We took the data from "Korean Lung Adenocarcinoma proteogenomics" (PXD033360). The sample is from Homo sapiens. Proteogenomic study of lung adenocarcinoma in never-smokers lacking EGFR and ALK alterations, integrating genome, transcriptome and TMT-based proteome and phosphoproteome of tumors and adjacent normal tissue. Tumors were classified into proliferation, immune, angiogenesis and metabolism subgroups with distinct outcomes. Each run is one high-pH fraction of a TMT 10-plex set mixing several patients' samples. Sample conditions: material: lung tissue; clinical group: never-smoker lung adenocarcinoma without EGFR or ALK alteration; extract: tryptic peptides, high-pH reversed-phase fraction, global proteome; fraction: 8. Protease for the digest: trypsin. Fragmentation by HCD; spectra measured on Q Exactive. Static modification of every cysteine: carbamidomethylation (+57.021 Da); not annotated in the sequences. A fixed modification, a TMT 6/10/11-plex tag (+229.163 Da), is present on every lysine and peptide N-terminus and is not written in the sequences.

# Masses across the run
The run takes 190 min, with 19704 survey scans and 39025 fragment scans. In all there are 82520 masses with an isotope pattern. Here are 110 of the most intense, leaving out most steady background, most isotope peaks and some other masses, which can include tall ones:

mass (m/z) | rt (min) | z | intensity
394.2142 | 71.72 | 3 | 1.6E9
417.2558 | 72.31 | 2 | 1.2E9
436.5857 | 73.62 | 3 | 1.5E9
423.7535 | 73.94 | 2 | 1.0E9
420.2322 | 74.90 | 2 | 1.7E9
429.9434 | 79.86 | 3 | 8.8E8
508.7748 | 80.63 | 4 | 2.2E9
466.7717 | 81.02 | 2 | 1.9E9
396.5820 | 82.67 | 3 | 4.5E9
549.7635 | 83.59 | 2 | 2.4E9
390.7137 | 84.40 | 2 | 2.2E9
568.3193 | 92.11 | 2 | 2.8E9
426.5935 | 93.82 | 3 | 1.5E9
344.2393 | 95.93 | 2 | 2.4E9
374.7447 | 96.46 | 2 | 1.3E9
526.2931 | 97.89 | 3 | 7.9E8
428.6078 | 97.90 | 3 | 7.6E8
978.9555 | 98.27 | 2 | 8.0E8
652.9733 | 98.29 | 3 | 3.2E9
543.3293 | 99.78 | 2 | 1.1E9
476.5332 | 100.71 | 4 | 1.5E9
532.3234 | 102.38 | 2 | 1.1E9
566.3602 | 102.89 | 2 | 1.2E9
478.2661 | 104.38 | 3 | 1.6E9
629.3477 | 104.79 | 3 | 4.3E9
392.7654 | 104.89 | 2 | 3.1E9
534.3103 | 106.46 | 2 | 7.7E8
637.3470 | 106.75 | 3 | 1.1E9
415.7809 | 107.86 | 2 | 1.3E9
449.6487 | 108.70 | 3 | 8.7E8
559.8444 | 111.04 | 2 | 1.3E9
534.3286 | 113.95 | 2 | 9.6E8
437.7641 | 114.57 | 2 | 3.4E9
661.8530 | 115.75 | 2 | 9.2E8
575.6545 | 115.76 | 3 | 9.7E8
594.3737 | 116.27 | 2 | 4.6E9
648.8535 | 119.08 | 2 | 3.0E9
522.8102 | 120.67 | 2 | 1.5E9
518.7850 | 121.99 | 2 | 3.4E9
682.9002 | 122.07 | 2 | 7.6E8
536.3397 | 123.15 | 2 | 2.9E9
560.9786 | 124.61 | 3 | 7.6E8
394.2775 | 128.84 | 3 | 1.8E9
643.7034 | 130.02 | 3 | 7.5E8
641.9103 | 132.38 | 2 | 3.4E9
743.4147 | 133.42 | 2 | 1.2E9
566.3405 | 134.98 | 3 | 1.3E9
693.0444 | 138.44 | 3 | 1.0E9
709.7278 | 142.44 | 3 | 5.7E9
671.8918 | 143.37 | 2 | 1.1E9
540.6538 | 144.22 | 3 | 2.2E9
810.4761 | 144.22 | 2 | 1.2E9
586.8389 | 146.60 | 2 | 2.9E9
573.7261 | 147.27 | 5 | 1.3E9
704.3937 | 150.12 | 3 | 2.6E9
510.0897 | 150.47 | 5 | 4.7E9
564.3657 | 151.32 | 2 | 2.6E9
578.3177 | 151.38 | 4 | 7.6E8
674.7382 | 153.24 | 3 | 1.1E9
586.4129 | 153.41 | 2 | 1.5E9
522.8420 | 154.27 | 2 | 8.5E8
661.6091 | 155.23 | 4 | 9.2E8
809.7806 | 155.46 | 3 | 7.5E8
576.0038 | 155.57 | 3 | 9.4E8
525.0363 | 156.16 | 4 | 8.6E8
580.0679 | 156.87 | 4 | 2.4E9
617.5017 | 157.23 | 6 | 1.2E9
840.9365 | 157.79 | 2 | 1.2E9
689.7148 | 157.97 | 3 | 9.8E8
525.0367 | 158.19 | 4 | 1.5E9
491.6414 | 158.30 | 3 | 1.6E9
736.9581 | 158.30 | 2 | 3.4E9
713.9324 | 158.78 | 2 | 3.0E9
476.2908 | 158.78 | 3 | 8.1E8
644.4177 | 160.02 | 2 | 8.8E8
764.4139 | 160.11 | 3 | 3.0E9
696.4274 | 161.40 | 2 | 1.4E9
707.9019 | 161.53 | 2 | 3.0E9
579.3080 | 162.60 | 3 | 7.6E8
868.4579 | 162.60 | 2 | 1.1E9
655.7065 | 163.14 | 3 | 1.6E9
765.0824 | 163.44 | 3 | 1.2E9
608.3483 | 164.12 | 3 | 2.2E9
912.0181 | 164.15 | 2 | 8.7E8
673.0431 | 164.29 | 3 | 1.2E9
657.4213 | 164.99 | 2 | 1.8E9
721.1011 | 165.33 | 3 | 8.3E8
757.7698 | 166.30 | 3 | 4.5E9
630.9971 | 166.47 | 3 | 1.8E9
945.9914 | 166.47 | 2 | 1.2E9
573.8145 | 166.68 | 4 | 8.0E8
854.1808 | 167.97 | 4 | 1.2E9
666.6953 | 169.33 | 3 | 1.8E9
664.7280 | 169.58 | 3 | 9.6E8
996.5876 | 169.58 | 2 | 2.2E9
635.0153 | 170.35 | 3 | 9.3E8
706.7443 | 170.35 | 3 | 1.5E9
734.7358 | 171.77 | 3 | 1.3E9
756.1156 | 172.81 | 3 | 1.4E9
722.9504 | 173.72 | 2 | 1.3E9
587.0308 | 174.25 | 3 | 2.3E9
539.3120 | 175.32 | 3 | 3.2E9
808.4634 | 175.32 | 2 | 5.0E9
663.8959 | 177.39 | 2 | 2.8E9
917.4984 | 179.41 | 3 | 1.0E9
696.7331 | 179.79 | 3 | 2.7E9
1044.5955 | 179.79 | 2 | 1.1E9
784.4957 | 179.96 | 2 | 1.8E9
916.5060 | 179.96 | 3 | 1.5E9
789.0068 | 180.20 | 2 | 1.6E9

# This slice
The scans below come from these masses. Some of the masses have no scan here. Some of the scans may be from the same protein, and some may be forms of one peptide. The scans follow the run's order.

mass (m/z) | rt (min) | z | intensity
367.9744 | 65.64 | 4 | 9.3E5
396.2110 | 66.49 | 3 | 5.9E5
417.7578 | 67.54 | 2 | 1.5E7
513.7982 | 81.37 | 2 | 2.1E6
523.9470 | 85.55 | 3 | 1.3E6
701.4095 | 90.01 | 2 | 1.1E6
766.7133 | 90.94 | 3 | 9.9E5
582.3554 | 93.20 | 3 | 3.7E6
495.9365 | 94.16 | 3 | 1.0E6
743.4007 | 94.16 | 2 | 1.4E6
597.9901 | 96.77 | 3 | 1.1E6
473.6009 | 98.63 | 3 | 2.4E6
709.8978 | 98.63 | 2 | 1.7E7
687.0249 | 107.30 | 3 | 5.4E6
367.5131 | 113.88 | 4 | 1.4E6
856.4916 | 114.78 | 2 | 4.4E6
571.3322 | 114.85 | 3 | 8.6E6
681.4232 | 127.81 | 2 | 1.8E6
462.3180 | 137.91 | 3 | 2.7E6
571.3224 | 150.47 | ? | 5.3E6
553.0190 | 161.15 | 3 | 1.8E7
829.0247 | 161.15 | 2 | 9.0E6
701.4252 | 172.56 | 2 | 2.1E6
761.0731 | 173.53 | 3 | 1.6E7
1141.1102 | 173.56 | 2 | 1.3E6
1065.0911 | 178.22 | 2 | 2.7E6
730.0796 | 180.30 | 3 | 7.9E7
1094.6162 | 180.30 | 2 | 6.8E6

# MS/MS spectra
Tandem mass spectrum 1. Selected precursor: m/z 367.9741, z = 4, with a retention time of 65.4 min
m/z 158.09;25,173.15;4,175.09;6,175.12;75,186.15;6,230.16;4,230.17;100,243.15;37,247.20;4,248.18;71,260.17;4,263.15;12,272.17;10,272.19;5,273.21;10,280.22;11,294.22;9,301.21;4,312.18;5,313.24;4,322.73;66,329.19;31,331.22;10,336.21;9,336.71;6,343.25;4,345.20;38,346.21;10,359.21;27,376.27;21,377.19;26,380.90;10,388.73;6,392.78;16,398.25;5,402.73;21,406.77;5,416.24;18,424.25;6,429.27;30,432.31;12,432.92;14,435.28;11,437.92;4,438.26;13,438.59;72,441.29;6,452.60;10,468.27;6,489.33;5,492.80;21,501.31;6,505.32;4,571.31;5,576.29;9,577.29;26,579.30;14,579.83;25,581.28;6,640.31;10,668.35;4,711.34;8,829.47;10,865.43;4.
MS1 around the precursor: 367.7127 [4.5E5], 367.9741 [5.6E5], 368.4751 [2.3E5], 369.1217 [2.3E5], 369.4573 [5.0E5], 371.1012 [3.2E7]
ID: KGPAGDRGPR
ID confidence: firm, 99%
Other contenders: none in contention
Source protein: Collagen alpha-2(I) chain (COL1A2, P08123)
Fragment assignments: 230.17 is whole tag; 175.12 is y1; 322.73 is b2^2; 243.15 is y4^2; 329.19 is y3; 158.09 is y1-NH3; 492.80 is b6^2; 435.28 is b5^2; 272.17 is y2; 380.90 is b7^3; 640.31 is y6-NH3; 294.22 is b1^2; 468.27 is y4-NH3; 406.77 is b4^2; 865.43 is y9-NH3

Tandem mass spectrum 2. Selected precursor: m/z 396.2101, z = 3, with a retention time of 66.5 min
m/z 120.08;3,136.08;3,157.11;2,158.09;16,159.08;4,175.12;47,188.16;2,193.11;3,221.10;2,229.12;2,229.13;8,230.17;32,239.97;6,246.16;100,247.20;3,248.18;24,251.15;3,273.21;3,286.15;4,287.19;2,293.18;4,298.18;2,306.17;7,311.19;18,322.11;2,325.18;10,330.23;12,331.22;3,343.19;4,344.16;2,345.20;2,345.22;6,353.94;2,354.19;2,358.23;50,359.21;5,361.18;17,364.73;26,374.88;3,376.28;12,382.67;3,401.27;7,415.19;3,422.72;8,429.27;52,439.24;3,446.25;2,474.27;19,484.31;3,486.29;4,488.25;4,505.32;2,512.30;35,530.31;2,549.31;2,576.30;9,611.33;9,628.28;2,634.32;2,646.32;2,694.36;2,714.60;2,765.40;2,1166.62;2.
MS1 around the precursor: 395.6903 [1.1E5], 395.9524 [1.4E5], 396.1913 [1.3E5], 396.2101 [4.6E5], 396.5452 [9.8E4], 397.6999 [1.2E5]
ID: QAM[+15.9949]HLDAR
ID confidence: firm, 99%
Other contenders: none in contention
Source protein: Regulator of nonsense transcripts 2 (UPF2, Q9HAU5)
Fragment assignments: 246.16 is y2; 429.27 is b2; 358.23 is b1; 175.12 is y1; 512.30 is b3-CH4SO; 230.17 is whole tag; 474.27 is y4; 361.18 is y3; 158.09 is y1-NH3; 330.23 is a1; 576.30 is b3; 611.33 is y5; 229.13 is y2-NH3; 401.27 is a2; 306.17 is y5^2; 251.15 is int HL; 374.88 is p-CH4SO^3; 344.16 is y3-NH3; 765.40 is y7-CH4SO; 229.12 is int LD; 694.36 is y6-CH4SO; 157.11 is y1-H2O

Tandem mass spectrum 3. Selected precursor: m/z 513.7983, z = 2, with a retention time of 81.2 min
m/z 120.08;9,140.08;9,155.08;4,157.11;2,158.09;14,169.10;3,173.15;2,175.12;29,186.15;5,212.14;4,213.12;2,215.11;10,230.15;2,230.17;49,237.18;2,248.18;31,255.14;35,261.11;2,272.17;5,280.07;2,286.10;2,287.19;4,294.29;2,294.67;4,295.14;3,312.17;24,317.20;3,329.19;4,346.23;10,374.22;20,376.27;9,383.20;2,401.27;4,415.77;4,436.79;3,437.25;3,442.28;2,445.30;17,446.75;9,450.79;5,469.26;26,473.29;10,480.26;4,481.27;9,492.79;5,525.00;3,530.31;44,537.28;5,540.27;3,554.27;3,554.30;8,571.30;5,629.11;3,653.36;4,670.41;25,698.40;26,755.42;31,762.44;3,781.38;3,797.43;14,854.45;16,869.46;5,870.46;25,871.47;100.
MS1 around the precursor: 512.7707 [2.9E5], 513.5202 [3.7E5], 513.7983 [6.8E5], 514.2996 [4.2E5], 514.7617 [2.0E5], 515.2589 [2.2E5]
ID: GSVGPAGPR
ID confidence: firm, 99%
Other contenders: none in contention
Source protein: Collagen alpha-2(I) chain (COL1A2, P08123)
Fragment assignments: 230.17 is whole tag; 530.31 is b4; 255.14 is y2-NH3; 755.42 is b7; 175.12 is y1; 698.40 is b6; 670.41 is a6; 312.17 is y3-NH3; 374.22 is b2; 445.30 is a3; 158.09 is y1-NH3; 473.29 is b3; 346.23 is a2; 554.30 is y6; 272.17 is y2; 537.28 is y6-NH3; 480.26 is y5-NH3; 287.19 is b1; 155.08 is int GP; 329.19 is y3; 169.10 is int PA; 383.20 is y4-NH3; 157.11 is y1-H2O

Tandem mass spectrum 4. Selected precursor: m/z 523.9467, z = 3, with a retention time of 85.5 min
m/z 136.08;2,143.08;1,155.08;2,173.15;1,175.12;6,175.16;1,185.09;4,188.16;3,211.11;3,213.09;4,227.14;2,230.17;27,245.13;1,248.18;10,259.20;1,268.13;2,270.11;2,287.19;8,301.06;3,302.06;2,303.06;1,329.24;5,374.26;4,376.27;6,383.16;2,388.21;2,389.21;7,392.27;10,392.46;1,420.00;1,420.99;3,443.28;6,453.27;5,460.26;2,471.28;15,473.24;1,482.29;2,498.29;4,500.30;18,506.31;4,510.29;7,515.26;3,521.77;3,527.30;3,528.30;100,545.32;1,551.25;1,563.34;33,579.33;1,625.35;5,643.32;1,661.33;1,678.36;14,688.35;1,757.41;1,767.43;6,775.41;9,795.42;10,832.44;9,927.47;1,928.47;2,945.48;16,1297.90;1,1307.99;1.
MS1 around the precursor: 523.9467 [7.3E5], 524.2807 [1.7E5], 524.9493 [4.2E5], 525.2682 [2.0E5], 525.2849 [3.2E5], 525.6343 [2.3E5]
ID: unidentified

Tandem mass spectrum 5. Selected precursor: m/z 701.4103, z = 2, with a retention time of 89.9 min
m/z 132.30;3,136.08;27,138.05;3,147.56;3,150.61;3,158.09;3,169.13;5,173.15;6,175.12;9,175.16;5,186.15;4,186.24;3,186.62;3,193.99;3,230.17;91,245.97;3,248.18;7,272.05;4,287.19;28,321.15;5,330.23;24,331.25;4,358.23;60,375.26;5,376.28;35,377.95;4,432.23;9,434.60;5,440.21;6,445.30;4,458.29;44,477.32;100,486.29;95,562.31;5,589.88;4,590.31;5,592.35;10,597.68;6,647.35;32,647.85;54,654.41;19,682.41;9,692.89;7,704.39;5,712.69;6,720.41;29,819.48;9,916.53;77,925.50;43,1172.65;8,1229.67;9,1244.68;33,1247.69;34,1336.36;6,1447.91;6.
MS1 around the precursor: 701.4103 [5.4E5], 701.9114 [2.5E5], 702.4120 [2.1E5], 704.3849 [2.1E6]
ID: GAQPVQDTK
ID confidence: firm, 99%
Other contenders: none in contention
Source protein: Rab9 effector protein with kelch motifs (RABEPK, Q7Z6M1)
Fragment assignments: 477.32 is y2; 486.29 is b3; 230.17 is whole tag; 916.53 is y6; 358.23 is b2; 458.29 is a3; 925.50 is b7; 376.28 is y1; 720.41 is y4; 287.19 is b1; 330.23 is a2; 654.41 is a5; 592.35 is y3; 682.41 is b5; 819.48 is y5; 692.89 is p-NH3^2; 440.21 is int PVQD

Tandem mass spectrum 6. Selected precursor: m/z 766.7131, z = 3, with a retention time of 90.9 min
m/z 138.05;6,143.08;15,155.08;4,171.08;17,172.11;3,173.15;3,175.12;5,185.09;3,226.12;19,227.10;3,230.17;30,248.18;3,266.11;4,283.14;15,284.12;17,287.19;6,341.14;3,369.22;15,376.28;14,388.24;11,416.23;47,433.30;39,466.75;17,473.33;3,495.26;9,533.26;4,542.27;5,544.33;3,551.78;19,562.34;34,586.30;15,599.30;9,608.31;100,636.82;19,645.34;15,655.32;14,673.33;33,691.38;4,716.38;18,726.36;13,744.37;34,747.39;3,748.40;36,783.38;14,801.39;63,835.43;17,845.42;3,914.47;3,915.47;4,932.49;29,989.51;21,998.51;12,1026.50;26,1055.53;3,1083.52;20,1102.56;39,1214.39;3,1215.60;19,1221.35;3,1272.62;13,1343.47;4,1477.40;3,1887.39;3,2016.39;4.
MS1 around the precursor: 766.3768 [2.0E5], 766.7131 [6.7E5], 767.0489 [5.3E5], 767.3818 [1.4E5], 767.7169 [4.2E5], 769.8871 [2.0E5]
ID: GEP[+15.9949]GSAGPQGP[+15.9949]P[+15.9949]GPSGEEGK
ID confidence: fair, 75%
Other contenders: something else (speculative, 25%)
Source protein: Collagen alpha-2(I) chain (COL1A2, P08123), if the peptide is right
Fragment assignments: 608.31 is y10^2; 801.39 is b7; 416.23 is b2; 433.30 is y2; 1102.56 is y9; 748.40 is y5; 562.34 is y3; 744.37 is b6; 673.33 is b5; 230.17 is whole tag; 932.49 is y7; 1026.50 is b9; 989.51 is y8; 1083.52 is b10; 636.82 is y11^2; 551.78 is y9^2; 226.12 is int PQ; 1215.60 is y10; 716.38 is a6; 284.12 is int GP[+15.9949]P[+15.9949]; 466.75 is y7^2; 835.43 is y6; 171.08 is int P[+15.9949]G; 283.14 is int GPQ; 143.08 is int P[+15.9949]G-CO; 586.30 is b4; 645.34 is a5; 376.28 is y1; 655.32 is b5-H2O; 783.38 is b7-H2O; 726.36 is b6-H2O; 1272.62 is y11; 998.51 is a9; 388.24 is a2; 599.30 is y10-H2O^2; 495.26 is y8^2; 287.19 is b1; 691.38 is y4; 155.08 is int GP; 544.33 is y3-H2O; 914.47 is y7-H2O; 227.10 is int P[+15.9949]P[+15.9949]; 1055.53 is a10; 185.09 is int PS; 341.14 is int GP[+15.9949]P[+15.9949]G

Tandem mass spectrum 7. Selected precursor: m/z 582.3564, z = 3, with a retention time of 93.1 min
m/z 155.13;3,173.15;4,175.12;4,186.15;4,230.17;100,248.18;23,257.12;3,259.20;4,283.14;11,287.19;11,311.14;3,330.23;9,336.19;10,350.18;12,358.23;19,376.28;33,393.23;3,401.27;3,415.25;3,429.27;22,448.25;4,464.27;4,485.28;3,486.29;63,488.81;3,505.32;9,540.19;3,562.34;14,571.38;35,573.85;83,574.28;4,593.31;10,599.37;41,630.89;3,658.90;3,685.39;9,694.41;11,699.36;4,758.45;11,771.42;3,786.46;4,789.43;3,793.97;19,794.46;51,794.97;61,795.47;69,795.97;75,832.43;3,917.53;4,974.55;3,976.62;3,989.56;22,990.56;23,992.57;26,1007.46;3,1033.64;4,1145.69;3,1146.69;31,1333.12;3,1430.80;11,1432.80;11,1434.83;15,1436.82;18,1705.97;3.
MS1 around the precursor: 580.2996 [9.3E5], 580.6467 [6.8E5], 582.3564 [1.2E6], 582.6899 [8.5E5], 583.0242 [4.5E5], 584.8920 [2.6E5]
ID: GAAGIP[+15.9949]GGKGEK
ID confidence: good, 90%
Other contenders: none in contention
Source protein: Collagen alpha-2(I) chain (COL1A2, P08123)
Fragment assignments: 230.17 is whole tag; 573.85 is y7^2; 486.29 is b4; 599.37 is b5; 571.38 is a5; 376.28 is y1; 1146.69 is y7; 429.27 is b3; 358.23 is b2; 562.34 is y3; 287.19 is b1; 505.32 is y2; 685.39 is b11^2; 330.23 is a2; 1033.64 is y6; 259.20 is a1; 401.27 is a3; 658.90 is y9^2; 771.42 is int P[+15.9949]GGKGE; 976.62 is y5; 488.81 is y5^2

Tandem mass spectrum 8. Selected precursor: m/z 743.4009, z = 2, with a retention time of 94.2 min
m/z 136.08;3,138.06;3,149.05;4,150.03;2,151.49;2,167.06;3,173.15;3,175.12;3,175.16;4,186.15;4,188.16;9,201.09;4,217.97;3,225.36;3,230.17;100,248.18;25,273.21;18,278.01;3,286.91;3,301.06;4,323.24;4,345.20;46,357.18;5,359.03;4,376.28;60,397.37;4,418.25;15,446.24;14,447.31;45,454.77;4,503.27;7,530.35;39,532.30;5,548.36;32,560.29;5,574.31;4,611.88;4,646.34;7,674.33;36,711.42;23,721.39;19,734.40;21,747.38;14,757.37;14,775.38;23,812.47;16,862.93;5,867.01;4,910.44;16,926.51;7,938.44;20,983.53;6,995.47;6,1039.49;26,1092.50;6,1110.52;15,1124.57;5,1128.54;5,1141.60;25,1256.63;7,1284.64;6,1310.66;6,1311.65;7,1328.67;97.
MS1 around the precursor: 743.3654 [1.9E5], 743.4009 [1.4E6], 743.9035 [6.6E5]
ID: DTGGNTYTAK
ID confidence: firm, 99%
Other contenders: none in contention
Source protein: Collagen alpha-5(VI) chain (COL6A5, A8TX70)
Fragment assignments: 230.17 is whole tag; 376.28 is y1; 345.20 is b1; 447.31 is y2; 530.35 is y3-H2O; 674.33 is b5; 548.36 is y3; 1039.49 is b8; 1141.60 is y9; 711.42 is y4; 775.38 is b6; 734.40 is p-H2O^2; 938.44 is b7; 910.44 is a7; 812.47 is y5; 1110.52 is b9; 418.25 is a2; 757.37 is b6-H2O; 747.38 is a6; 446.24 is b2; 646.34 is a5; 926.51 is y6; 503.27 is b3; 983.53 is y7; 560.29 is b4; 532.30 is a4; 136.08 is immonium Y

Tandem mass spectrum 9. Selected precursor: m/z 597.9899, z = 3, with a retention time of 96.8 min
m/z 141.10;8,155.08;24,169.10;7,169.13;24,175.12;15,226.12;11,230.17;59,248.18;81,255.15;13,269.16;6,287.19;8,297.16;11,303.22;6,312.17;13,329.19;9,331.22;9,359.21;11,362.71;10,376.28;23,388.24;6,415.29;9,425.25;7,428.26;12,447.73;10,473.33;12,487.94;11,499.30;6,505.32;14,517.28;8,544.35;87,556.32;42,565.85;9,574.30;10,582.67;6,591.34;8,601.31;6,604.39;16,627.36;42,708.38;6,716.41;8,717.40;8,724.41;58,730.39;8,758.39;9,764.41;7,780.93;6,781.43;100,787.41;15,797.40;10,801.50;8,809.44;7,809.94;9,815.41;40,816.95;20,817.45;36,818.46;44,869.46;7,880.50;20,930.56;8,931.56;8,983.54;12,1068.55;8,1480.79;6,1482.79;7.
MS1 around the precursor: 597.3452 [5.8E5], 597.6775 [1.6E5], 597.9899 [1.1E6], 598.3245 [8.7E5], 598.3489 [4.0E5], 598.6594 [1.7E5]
ID: GETGPSGPVGPAGAVGPR
ID confidence: firm, 98%
Other contenders: none in contention
Source protein: Collagen alpha-2(I) chain (COL1A2, P08123)
Fragment assignments: 781.43 is y9; 230.17 is whole tag; 724.41 is y8; 556.32 is y6; 627.36 is y7; 815.41 is b7; 880.50 is y10; 787.41 is a7; 175.12 is y1; 312.17 is y3-NH3; 255.15 is y2-NH3; 428.26 is y4; 226.12 is int GPA; 297.16 is int PAGA; 797.40 is b7-H2O; 574.30 is b4; 362.71 is y8^2; 758.39 is b6; 329.19 is y3; 287.19 is b1; 1068.55 is b10; 730.39 is a6; 517.28 is b3; 764.41 is y9-NH3; 601.31 is y14-NH3^2; 499.30 is y5; 388.24 is a2

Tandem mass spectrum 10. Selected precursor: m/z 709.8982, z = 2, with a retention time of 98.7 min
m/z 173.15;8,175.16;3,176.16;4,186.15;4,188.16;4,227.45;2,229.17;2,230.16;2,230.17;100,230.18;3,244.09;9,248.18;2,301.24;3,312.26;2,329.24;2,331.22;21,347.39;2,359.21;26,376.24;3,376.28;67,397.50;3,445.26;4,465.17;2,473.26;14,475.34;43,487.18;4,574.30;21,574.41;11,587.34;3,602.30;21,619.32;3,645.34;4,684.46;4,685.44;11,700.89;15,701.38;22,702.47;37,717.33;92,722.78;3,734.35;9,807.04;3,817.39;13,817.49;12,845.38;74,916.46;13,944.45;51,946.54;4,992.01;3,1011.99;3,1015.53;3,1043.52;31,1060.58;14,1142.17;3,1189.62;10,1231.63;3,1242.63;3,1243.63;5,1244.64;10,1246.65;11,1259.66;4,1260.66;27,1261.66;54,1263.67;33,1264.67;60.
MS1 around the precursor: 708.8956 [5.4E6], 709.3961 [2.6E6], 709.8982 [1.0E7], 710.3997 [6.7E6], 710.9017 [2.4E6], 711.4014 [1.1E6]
ID: ENEDQVVK
ID confidence: firm, 99%
Other contenders: none in contention
Source protein: 2-hydroxyacyl-CoA lyase 2 (ILVBL, A1L0T0)
Fragment assignments: 230.17 is whole tag; 717.33 is b4; 845.38 is b5; 376.28 is y1; 944.45 is b6; 475.34 is y2; 702.47 is y4; 1043.52 is b7; 359.21 is b1; 701.38 is p-NH3^2; 602.30 is b3; 331.22 is a1; 574.30 is a3; 700.89 is p-H2O^2; 473.26 is b2; 1060.58 is y7; 916.46 is a6; 817.39 is a5; 817.49 is y5; 574.41 is y3; 685.44 is y4-NH3; 244.09 is int NE; 946.54 is y6; 487.18 is int NEDQ; 684.46 is y4-H2O; 445.26 is a2; 1015.53 is a7

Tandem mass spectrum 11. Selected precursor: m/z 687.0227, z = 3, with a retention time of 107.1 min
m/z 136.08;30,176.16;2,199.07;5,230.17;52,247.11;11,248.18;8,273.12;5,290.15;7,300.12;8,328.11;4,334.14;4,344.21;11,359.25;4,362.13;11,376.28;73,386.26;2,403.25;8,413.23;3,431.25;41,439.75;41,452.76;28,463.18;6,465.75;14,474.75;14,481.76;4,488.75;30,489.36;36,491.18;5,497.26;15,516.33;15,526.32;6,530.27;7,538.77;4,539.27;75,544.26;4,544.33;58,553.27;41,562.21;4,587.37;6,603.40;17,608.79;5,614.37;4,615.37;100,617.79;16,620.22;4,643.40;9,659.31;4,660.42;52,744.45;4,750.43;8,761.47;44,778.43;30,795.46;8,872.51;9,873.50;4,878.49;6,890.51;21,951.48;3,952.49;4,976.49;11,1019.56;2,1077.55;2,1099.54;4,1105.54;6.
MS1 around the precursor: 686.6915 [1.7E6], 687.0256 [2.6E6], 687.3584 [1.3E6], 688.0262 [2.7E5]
ID: NSIAYM[+15.9949]DEETGNLK
ID confidence: good, 90%
Other contenders: none in contention
Source protein: Collagen alpha-2(I) chain (COL1A2, P08123)
Fragment assignments: 615.37 is b4; 376.28 is y1; 544.33 is b3; 660.42 is y4; 230.17 is whole tag; 761.47 is y5; 431.25 is b2; 489.36 is y2; 136.08 is immonium Y; 778.43 is b5; 890.51 is y6; 603.40 is y3; 516.33 is a3; 344.21 is b1; 976.49 is b7-CH4SO; 872.51 is y6-H2O; 643.40 is y4-NH3; 403.25 is a2; 750.43 is a5; 1105.54 is b8-CH4SO; 526.32 is b3-H2O; 587.37 is a4; 273.12 is int TGN; 744.45 is y5-NH3; 359.25 is y1-NH3; 413.23 is b2-H2O; 1019.56 is y7

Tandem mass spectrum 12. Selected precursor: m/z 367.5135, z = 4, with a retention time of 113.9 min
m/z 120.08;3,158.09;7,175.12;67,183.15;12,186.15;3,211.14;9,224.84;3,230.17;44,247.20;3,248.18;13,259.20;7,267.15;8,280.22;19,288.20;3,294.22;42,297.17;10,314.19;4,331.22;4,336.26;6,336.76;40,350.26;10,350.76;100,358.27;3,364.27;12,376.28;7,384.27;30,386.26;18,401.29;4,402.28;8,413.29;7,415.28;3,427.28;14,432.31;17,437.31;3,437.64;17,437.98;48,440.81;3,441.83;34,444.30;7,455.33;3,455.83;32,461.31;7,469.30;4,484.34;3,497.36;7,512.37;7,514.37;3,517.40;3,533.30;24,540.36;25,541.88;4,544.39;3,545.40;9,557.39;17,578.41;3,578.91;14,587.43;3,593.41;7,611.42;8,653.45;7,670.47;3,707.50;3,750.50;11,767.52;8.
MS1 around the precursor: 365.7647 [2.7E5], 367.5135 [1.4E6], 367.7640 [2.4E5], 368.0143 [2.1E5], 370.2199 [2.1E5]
ID: KIPIIIRR
ID confidence: firm, 99%
Other contenders: none in contention
Source protein: DNA-directed RNA polymerases I, II, and III subunit RPABC2 (POLR2F, P61218)
Fragment assignments: 350.76 is b2^2; 175.12 is y1; 230.17 is whole tag; 294.22 is b1^2; 455.83 is b4^2; 384.27 is y6^2; 540.36 is y4-NH3; 557.39 is y4; 427.28 is y3-NH3; 183.15 is int IP-CO; 750.50 is y6-NH3; 211.14 is int IP; 767.52 is y6; 444.30 is y3; 512.37 is b5^2; 593.41 is int PIIIR; 158.09 is y1-NH3; 653.45 is y5-NH3; 331.22 is y2; 314.19 is y2-NH3; 440.81 is y7^2; 670.47 is y5; 587.43 is b1

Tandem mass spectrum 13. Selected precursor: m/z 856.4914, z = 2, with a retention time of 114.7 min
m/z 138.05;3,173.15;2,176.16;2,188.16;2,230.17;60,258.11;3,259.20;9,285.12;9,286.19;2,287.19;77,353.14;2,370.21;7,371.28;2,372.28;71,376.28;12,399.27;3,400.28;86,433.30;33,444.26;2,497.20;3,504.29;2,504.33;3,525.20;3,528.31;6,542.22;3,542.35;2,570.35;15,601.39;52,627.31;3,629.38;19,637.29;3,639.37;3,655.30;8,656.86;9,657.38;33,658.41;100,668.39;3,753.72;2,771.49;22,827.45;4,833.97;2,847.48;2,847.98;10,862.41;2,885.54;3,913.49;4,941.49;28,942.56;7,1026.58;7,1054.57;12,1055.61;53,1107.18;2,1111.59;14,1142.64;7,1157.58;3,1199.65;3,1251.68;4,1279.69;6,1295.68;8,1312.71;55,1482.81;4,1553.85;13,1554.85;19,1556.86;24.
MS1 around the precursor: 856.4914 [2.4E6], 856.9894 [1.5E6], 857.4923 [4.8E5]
ID: GLP[+15.9949]GSP[+15.9949]GNIGPAGK
ID confidence: good, 90%
Other contenders: none in contention
Source protein: Collagen alpha-2(I) chain (COL1A2, P08123)
Fragment assignments: 658.41 is y5; 400.28 is b2; 287.19 is b1; 372.28 is a2; 230.17 is whole tag; 1312.71 is y12; 1055.61 is y9; 601.39 is y4; 433.30 is y2; 657.38 is b5; 941.49 is b8; 771.49 is y6; 629.38 is a5; 570.35 is b4; 1111.59 is b10; 376.28 is y1; 1054.57 is b9; 847.98 is p-NH3^2; 285.12 is int P[+15.9949]GN; 656.86 is y12^2; 259.20 is a1; 1295.68 is y12-NH3; 1142.64 is y10; 942.56 is y8; 1026.58 is a9; 528.31 is y9^2; 1279.69 is b12; 827.45 is b7; 1251.68 is a12; 913.49 is a8; 885.54 is y7; 639.37 is b5-H2O; 1199.65 is y11; 542.22 is int P[+15.9949]GSP[+15.9949]GN; 504.33 is y3; 258.11 is int P[+15.9949]GS; 847.48 is p-H2O^2; 542.35 is a4

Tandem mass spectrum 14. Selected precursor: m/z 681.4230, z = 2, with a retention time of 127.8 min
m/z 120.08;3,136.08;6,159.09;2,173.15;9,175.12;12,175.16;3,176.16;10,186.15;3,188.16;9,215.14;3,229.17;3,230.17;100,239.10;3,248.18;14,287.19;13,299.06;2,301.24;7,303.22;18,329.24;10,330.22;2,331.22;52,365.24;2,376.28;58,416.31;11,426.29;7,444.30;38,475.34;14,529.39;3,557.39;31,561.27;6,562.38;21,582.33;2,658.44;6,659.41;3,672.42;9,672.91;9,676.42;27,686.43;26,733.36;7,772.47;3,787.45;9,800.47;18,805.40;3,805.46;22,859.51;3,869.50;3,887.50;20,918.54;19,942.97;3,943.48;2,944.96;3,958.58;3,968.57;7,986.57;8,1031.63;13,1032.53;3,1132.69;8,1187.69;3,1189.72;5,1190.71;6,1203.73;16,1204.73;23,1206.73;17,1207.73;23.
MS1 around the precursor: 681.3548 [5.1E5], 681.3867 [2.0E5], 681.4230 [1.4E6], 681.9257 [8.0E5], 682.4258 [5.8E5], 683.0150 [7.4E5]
ID: TILENSVK
ID confidence: firm, 99%
Other contenders: none in contention
Source protein: PH-interacting protein (PHIP, Q8WWQ0)
Fragment assignments: 230.17 is whole tag; 376.28 is y1; 331.22 is b1; 444.30 is b2; 557.39 is b3; 676.42 is y4; 686.43 is b4; 805.46 is y5; 562.38 is y3; 887.50 is b6; 918.54 is y6; 303.22 is a1; 800.47 is b5; 475.34 is y2; 1031.63 is y7; 416.31 is a2; 672.91 is p-NH3^2; 672.42 is p-H2O^2; 787.45 is y5-H2O; 986.57 is b7; 968.57 is b7-H2O; 426.29 is b2-H2O; 772.47 is a5; 529.39 is a3; 859.51 is a6; 869.50 is b6-H2O; 958.58 is a7

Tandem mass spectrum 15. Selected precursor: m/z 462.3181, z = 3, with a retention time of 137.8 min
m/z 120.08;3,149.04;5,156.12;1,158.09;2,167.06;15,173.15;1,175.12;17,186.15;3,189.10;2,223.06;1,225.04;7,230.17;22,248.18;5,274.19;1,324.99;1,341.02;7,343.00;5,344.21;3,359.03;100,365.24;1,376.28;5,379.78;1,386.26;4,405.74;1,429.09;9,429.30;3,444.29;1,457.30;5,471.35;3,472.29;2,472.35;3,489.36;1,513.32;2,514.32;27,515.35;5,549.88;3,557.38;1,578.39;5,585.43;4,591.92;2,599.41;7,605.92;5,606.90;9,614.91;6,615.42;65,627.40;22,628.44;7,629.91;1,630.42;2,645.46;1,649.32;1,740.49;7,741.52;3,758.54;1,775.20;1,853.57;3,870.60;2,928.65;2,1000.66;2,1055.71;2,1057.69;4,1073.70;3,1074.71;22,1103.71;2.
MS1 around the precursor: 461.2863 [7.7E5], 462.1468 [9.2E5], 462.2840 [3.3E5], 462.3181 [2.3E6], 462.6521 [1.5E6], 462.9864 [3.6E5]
ID: GGLGLILKR
ID confidence: firm, 99%
Other contenders: none in contention
Source protein: 26S proteasome non-ATPase regulatory subunit 10 (PSMD10, O75832)
Fragment assignments: 514.32 is b4; 230.17 is whole tag; 627.40 is b5; 175.12 is y1; 740.49 is b6; 599.41 is a5; 515.35 is y2-NH3; 605.92 is b8^2; 457.30 is b3; 344.21 is b2; 741.52 is y4-NH3; 549.88 is y8^2; 429.30 is a3; 853.57 is b7; 158.09 is y1-NH3; 928.65 is y6; 645.46 is y3; 379.78 is y4^2; 758.54 is y4

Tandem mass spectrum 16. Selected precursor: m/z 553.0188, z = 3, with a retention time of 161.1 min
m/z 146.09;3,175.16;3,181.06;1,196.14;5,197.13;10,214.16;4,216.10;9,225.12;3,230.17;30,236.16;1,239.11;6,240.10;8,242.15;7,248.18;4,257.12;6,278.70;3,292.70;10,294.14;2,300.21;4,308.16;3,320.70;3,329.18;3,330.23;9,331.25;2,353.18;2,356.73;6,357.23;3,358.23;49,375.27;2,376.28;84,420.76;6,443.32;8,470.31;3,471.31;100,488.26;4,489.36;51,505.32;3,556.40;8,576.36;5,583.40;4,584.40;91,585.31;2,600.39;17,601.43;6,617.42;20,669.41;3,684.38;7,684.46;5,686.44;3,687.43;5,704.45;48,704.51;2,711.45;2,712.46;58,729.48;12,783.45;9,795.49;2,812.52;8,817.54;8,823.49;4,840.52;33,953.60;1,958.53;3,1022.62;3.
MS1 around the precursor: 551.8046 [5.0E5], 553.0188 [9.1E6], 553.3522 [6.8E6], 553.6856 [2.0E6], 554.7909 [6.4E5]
ID: QLLQQLSQIK
ID confidence: firm, 99%
Other contenders: none in contention
Source protein: Collagen alpha-5(VI) chain (COL6A5, A8TX70)
Fragment assignments: 471.31 is b2; 584.40 is b3; 376.28 is y1; 712.46 is b4; 489.36 is y2; 358.23 is b1; 704.45 is y4; 840.52 is b5; 230.17 is whole tag; 617.42 is y3; 600.39 is y3-NH3; 330.23 is a1; 216.10 is int SQ; 443.32 is a2; 812.52 is a5; 556.40 is a3; 817.54 is y5; 242.15 is int LQ; 257.12 is int QQ; 684.46 is a4; 687.43 is y4-NH3; 823.49 is b5-NH3; 214.16 is int LQ-CO; 1022.62 is b7-H2O; 686.44 is y4-H2O; 329.18 is int QLS; 953.60 is b6

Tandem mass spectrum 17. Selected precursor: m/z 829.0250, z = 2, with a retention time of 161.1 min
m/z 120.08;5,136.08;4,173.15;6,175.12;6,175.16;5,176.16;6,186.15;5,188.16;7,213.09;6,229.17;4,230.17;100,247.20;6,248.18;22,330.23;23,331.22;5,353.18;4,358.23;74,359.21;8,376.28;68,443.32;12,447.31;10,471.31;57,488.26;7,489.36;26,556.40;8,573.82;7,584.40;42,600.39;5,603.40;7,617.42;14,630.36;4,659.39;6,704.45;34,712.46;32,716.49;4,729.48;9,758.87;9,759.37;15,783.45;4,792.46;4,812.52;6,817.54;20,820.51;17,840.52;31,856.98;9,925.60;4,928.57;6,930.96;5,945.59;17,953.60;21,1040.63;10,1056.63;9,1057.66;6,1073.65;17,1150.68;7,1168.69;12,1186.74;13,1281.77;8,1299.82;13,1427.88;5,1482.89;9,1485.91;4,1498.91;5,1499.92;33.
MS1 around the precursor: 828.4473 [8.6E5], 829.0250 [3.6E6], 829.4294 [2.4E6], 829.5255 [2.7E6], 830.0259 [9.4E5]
Same neutral mass as scan 16, in a different charge state and at about the same time. Shared peaks include scan 16's b4, b5, b6, y1, y2, y3, y4 and y5.
ID: QLLQQLSQIK
ID confidence: firm, 99%
Other contenders: none in contention
Source protein: Collagen alpha-5(VI) chain (COL6A5, A8TX70)
Fragment assignments: 230.17 is whole tag; 358.23 is b1; 376.28 is y1; 471.31 is b2; 584.40 is b3; 704.45 is y4; 712.46 is b4; 840.52 is b5; 489.36 is y2; 330.23 is a1; 953.60 is b6; 817.54 is y5; 820.51 is p-NH3^2; 1073.65 is y7; 945.59 is y6; 617.42 is y3; 1299.82 is y9; 1186.74 is y8; 1168.69 is b8; 443.32 is a2; 1040.63 is b7; 1056.63 is y7-NH3; 556.40 is a3; 1281.77 is b9; 1150.68 is b8-H2O; 928.57 is y6-NH3; 812.52 is a5; 600.39 is y3-NH3; 925.60 is a6

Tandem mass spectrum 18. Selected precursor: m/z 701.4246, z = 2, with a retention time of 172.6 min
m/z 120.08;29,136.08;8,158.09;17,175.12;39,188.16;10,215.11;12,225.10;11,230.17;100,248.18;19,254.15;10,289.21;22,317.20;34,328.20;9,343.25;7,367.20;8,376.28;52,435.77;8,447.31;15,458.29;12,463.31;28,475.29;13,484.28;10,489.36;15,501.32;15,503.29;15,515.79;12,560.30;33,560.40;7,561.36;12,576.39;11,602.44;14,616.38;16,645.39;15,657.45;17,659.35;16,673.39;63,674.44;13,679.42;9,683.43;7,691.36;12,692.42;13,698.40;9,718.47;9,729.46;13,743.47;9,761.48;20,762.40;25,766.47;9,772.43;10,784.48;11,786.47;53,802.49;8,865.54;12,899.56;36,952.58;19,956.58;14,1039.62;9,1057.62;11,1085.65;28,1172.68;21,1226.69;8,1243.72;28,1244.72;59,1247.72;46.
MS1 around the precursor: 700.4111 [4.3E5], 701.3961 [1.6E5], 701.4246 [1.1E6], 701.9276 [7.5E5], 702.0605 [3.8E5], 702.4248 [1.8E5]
ID: SWGLILGTLGR
ID confidence: firm, 99%
Other contenders: none in contention
Source protein: 2-(3-amino-3-carboxypropyl)histidine synthase subunit 1 (DPH1, Q9BZG8)
Fragment assignments: 230.17 is whole tag; 673.39 is b4; 786.47 is b5; 175.12 is y1; 899.56 is b6; 317.20 is b1; 560.30 is b3; 1085.65 is y10; 289.21 is a1; 158.09 is y1-NH3; 616.38 is y6; 645.39 is a4; 503.29 is b2; 956.58 is b7; 692.42 is p-H2O^2; 475.29 is a2; 729.46 is y7; 215.11 is y2-NH3; 1057.62 is b8; 1039.62 is b8-H2O; 328.20 is y3-NH3

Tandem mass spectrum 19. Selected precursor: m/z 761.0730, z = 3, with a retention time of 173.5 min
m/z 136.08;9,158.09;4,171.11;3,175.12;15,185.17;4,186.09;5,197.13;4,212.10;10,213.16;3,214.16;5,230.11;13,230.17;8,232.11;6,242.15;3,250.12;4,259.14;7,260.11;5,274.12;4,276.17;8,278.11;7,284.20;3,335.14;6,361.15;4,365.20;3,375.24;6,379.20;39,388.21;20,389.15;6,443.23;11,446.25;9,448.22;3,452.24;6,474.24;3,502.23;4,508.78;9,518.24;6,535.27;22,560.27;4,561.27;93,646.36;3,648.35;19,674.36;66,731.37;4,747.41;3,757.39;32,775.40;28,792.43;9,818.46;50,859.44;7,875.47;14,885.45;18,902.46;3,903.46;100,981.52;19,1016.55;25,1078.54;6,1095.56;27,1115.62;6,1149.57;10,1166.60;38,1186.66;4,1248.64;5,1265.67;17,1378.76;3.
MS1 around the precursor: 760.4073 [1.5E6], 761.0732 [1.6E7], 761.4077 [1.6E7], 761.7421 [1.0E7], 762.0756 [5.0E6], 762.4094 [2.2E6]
ID: SEDITQIVANYGLICVTR
ID confidence: firm, 99%
Other contenders: none in contention
Source protein: Nicotinamide/nicotinic acid mononucleotide adenylyltransferase 1 (NMNAT1, Q9HAN9)
Fragment assignments: 903.46 is b6; 561.27 is b3; 674.36 is b4; 818.46 is y7; 1166.60 is y10; 757.39 is b5-H2O; 775.40 is b5; 1095.56 is y9; 1016.55 is b7; 535.27 is y4; 648.35 is y5; 981.52 is y8; 885.45 is b6-H2O; 1265.67 is y11; 175.12 is y1; 875.47 is a6; 230.11 is int TQ; 1149.57 is y10-NH3; 212.10 is int TQ-H2O; 136.08 is immonium Y; 446.25 is b2; 230.17 is whole tag; 276.17 is y2; 259.14 is y2-NH3; 278.11 is int NY; 335.14 is int NYG; 232.11 is int CV-CO; 518.24 is y4-NH3; 1115.62 is b8; 375.24 is y3; 1078.54 is y9-NH3; 214.16 is int QI-CO; 1248.64 is y11-NH3; 186.09 is int AN; 260.11 is int CV; 274.12 is int IC; 158.09 is y1-NH3; 361.15 is int CVT; 250.12 is int NY-CO; 185.17 is int IV-CO; 1186.66 is b9; 646.36 is a4; 474.24 is int ICVT; 213.16 is int IV; 242.15 is int QI; 448.22 is int VANY; 1378.76 is y12; 171.11 is int VA; 747.41 is a5; 284.20 is int IVA

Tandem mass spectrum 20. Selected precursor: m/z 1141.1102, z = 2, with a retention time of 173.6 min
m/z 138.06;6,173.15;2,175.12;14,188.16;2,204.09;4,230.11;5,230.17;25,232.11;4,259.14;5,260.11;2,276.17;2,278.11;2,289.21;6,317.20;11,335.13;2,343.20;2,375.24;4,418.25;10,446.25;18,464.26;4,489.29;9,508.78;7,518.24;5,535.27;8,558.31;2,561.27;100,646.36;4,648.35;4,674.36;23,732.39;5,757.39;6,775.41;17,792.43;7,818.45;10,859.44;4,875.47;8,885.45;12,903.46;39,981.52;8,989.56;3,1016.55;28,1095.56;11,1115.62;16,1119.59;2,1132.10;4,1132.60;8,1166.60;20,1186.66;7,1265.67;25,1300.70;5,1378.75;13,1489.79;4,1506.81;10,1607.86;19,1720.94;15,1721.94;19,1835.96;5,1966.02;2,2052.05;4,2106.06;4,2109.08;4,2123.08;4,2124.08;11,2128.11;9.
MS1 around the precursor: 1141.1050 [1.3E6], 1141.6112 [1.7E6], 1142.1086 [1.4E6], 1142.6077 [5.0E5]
Same neutral mass as scan 19, at another charge and at about the same time. Recurring here: that scan's y4, y5, y7, y8, y9, y10, y11 and y12.
ID: SEDITQIVANYGLICVTR
ID confidence: firm, 99%
Other contenders: none in contention
Source protein: Nicotinamide/nicotinic acid mononucleotide adenylyltransferase 1 (NMNAT1, Q9HAN9)
Fragment assignments: 561.27 is b3; 903.46 is b6; 1016.55 is b7; 230.17 is whole tag; 1265.67 is y11; 674.36 is b4; 1166.60 is y10; 1607.86 is y14; 1721.94 is y15 13C; 446.25 is b2; 775.41 is b5; 1115.62 is b8; 1720.94 is y15; 175.12 is y1; 1378.75 is y12; 885.45 is b6-H2O; 1095.56 is y9; 317.20 is b1; 418.25 is a2; 1506.81 is y13; 818.45 is y7; 535.27 is y4; 981.52 is y8; 875.47 is a6; 1132.60 is p-NH3^2; 1186.66 is b9; 289.21 is a1; 757.39 is b5-H2O; 259.14 is y2-NH3; 1835.96 is y16; 1300.70 is b10; 230.11 is int TQ; 518.24 is y4-NH3; 646.36 is a4; 648.35 is y5; 375.24 is y3; 232.11 is int CV-CO; 1489.79 is y13-NH3; 1132.10 is p-H2O^2; 335.13 is int NYG; 343.20 is int ITQ; 278.11 is int NY; 276.17 is y2; 260.11 is int CV

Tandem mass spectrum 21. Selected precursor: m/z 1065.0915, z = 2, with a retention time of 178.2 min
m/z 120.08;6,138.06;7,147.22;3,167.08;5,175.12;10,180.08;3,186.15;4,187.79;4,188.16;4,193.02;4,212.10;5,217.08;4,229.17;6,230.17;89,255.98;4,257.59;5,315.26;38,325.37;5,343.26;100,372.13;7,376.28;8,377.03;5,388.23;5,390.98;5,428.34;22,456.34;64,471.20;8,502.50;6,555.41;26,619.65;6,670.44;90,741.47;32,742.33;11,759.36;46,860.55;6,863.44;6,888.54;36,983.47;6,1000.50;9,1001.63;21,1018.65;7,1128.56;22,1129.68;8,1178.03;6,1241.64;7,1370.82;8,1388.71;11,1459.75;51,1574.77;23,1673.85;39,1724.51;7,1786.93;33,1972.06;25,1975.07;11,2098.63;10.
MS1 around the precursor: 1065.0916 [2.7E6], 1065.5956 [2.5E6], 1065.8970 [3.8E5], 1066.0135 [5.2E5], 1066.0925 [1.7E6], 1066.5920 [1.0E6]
ID: LIVDAFLQQLPNCVNR
ID confidence: firm, 99%
Other contenders: none in contention
Source protein: Regulator of nonsense transcripts 2 (UPF2, Q9HAU5)
Fragment assignments: 343.26 is b1; 670.44 is b4; 230.17 is whole tag; 456.34 is b2; 1459.75 is y12; 759.36 is y6; 1673.85 is y14; 315.26 is a1; 888.54 is b6; 1786.93 is y15; 741.47 is b5; 555.41 is b3; 1574.77 is y13; 428.34 is a2; 1128.56 is y9; 1001.63 is b7; 742.33 is y6-NH3; 1388.71 is y11; 175.12 is y1; 1000.50 is y8; 471.20 is int PNCV; 1129.68 is b8; 1370.82 is b10; 1241.64 is y10; 372.13 is int PNC; 983.47 is y8-NH3; 860.55 is a6; 120.08 is immonium F; 388.23 is y3; 212.10 is int PN

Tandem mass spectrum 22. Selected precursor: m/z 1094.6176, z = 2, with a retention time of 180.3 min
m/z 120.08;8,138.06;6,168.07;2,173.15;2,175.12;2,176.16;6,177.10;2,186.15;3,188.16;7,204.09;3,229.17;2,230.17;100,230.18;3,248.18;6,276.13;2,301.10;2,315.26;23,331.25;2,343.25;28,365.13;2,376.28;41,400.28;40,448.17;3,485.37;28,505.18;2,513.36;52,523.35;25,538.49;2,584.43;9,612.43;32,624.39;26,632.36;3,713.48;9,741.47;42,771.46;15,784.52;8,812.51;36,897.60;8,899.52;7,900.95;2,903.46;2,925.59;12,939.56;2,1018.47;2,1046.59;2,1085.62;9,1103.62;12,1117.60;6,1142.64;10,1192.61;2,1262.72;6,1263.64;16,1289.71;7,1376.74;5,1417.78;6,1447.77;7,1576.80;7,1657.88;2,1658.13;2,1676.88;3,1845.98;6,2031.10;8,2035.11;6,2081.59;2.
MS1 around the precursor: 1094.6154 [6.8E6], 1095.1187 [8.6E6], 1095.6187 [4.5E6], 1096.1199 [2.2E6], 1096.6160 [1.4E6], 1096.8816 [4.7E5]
ID: IGLVEALCGFQFTFK
ID confidence: firm, 99%
Other contenders: none in contention
Source protein: DnaJ homolog subfamily A member 2 (DNAJA2, O60884)
Fragment assignments: 230.17 is whole tag; 513.36 is b3; 741.47 is b5; 376.28 is y1; 400.28 is b2; 812.51 is b6; 612.43 is b4; 343.25 is b1; 485.37 is a3; 624.39 is y3; 523.35 is y2; 315.26 is a1; 1263.64 is y8; 771.46 is y4; 925.59 is b7; 1103.62 is y7; 1142.64 is b9; 584.43 is a4; 1085.62 is b8; 713.48 is a5; 897.60 is a7; 120.08 is immonium F; 784.52 is a6; 1289.71 is b10; 899.52 is y5; 1576.80 is y11; 1447.77 is y10; 1845.98 is y14; 1417.78 is b11; 1376.74 is y9; 1046.59 is y6; 365.13 is int CGF; 1657.88 is y12-H2O; 276.13 is int FQ

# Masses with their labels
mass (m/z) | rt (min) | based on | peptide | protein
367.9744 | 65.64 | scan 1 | KGPAGDRGPR | COL1A2
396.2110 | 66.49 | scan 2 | QAM[+15.9949]HLDAR | UPF2
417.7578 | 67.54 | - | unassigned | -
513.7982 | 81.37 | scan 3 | GSVGPAGPR | COL1A2
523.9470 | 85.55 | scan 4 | unassigned | -
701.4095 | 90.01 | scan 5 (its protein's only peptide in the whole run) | GAQPVQDTK | RABEPK (rests on one peptide)
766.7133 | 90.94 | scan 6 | GEP[+15.9949]GSAGPQGP[+15.9949]P[+15.9949]GPSGEEGK (uncertain) | COL1A2, if the peptide is right
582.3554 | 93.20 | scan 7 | GAAGIP[+15.9949]GGKGEK | COL1A2
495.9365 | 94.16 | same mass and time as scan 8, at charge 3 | DTGGNTYTAK | COL6A5
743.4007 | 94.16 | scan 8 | DTGGNTYTAK | COL6A5
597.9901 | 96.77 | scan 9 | GETGPSGPVGPAGAVGPR | COL1A2
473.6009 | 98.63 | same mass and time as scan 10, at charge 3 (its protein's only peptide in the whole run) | ENEDQVVK | ILVBL (rests on one peptide)
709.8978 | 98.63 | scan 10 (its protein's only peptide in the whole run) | ENEDQVVK | ILVBL (rests on one peptide)
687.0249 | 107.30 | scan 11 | NSIAYM[+15.9949]DEETGNLK | COL1A2
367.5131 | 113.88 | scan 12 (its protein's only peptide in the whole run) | KIPIIIRR | POLR2F (rests on one peptide)
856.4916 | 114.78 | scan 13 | GLP[+15.9949]GSP[+15.9949]GNIGPAGK | COL1A2
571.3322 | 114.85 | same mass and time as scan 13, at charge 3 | GLP[+15.9949]GSP[+15.9949]GNIGPAGK | COL1A2
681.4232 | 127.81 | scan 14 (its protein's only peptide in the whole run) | TILENSVK | PHIP (rests on one peptide)
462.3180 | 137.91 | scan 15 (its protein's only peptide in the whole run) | GGLGLILKR | PSMD10 (rests on one peptide)
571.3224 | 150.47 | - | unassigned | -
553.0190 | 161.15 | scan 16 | QLLQQLSQIK | COL6A5
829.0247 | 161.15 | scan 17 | QLLQQLSQIK | COL6A5
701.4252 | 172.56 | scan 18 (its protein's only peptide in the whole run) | SWGLILGTLGR | DPH1 (rests on one peptide)
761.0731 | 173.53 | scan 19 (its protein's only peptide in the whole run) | SEDITQIVANYGLICVTR | NMNAT1 (rests on one peptide)
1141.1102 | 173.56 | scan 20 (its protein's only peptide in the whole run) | SEDITQIVANYGLICVTR | NMNAT1 (rests on one peptide)
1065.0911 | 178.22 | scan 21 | LIVDAFLQQLPNCVNR | UPF2
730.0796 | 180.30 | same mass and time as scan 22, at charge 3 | IGLVEALCGFQFTFK | DNAJA2
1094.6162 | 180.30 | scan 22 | IGLVEALCGFQFTFK | DNAJA2

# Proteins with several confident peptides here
- Scans 1, 3, 7, 9, 11 and 13: 6 peptides of Collagen alpha-2(I) chain (COL1A2, P08123). These scans cover residues 32-41, 451-464, 646-657, 979-996, 1045-1053 and 1274-1287 of its 1366 residues. Scan 6 may belong here too.
- Scans 2 and 21: 2 peptides of Regulator of nonsense transcripts 2 (UPF2, Q9HAU5). These scans cover residues 566-581 and 736-743 of its 1272 residues.
- Scans 8, 16 and 17: 2 peptides of Collagen alpha-5(VI) chain (COL6A5, A8TX70). These scans cover residues 886-895 and 1824-1833 of its 2615 residues.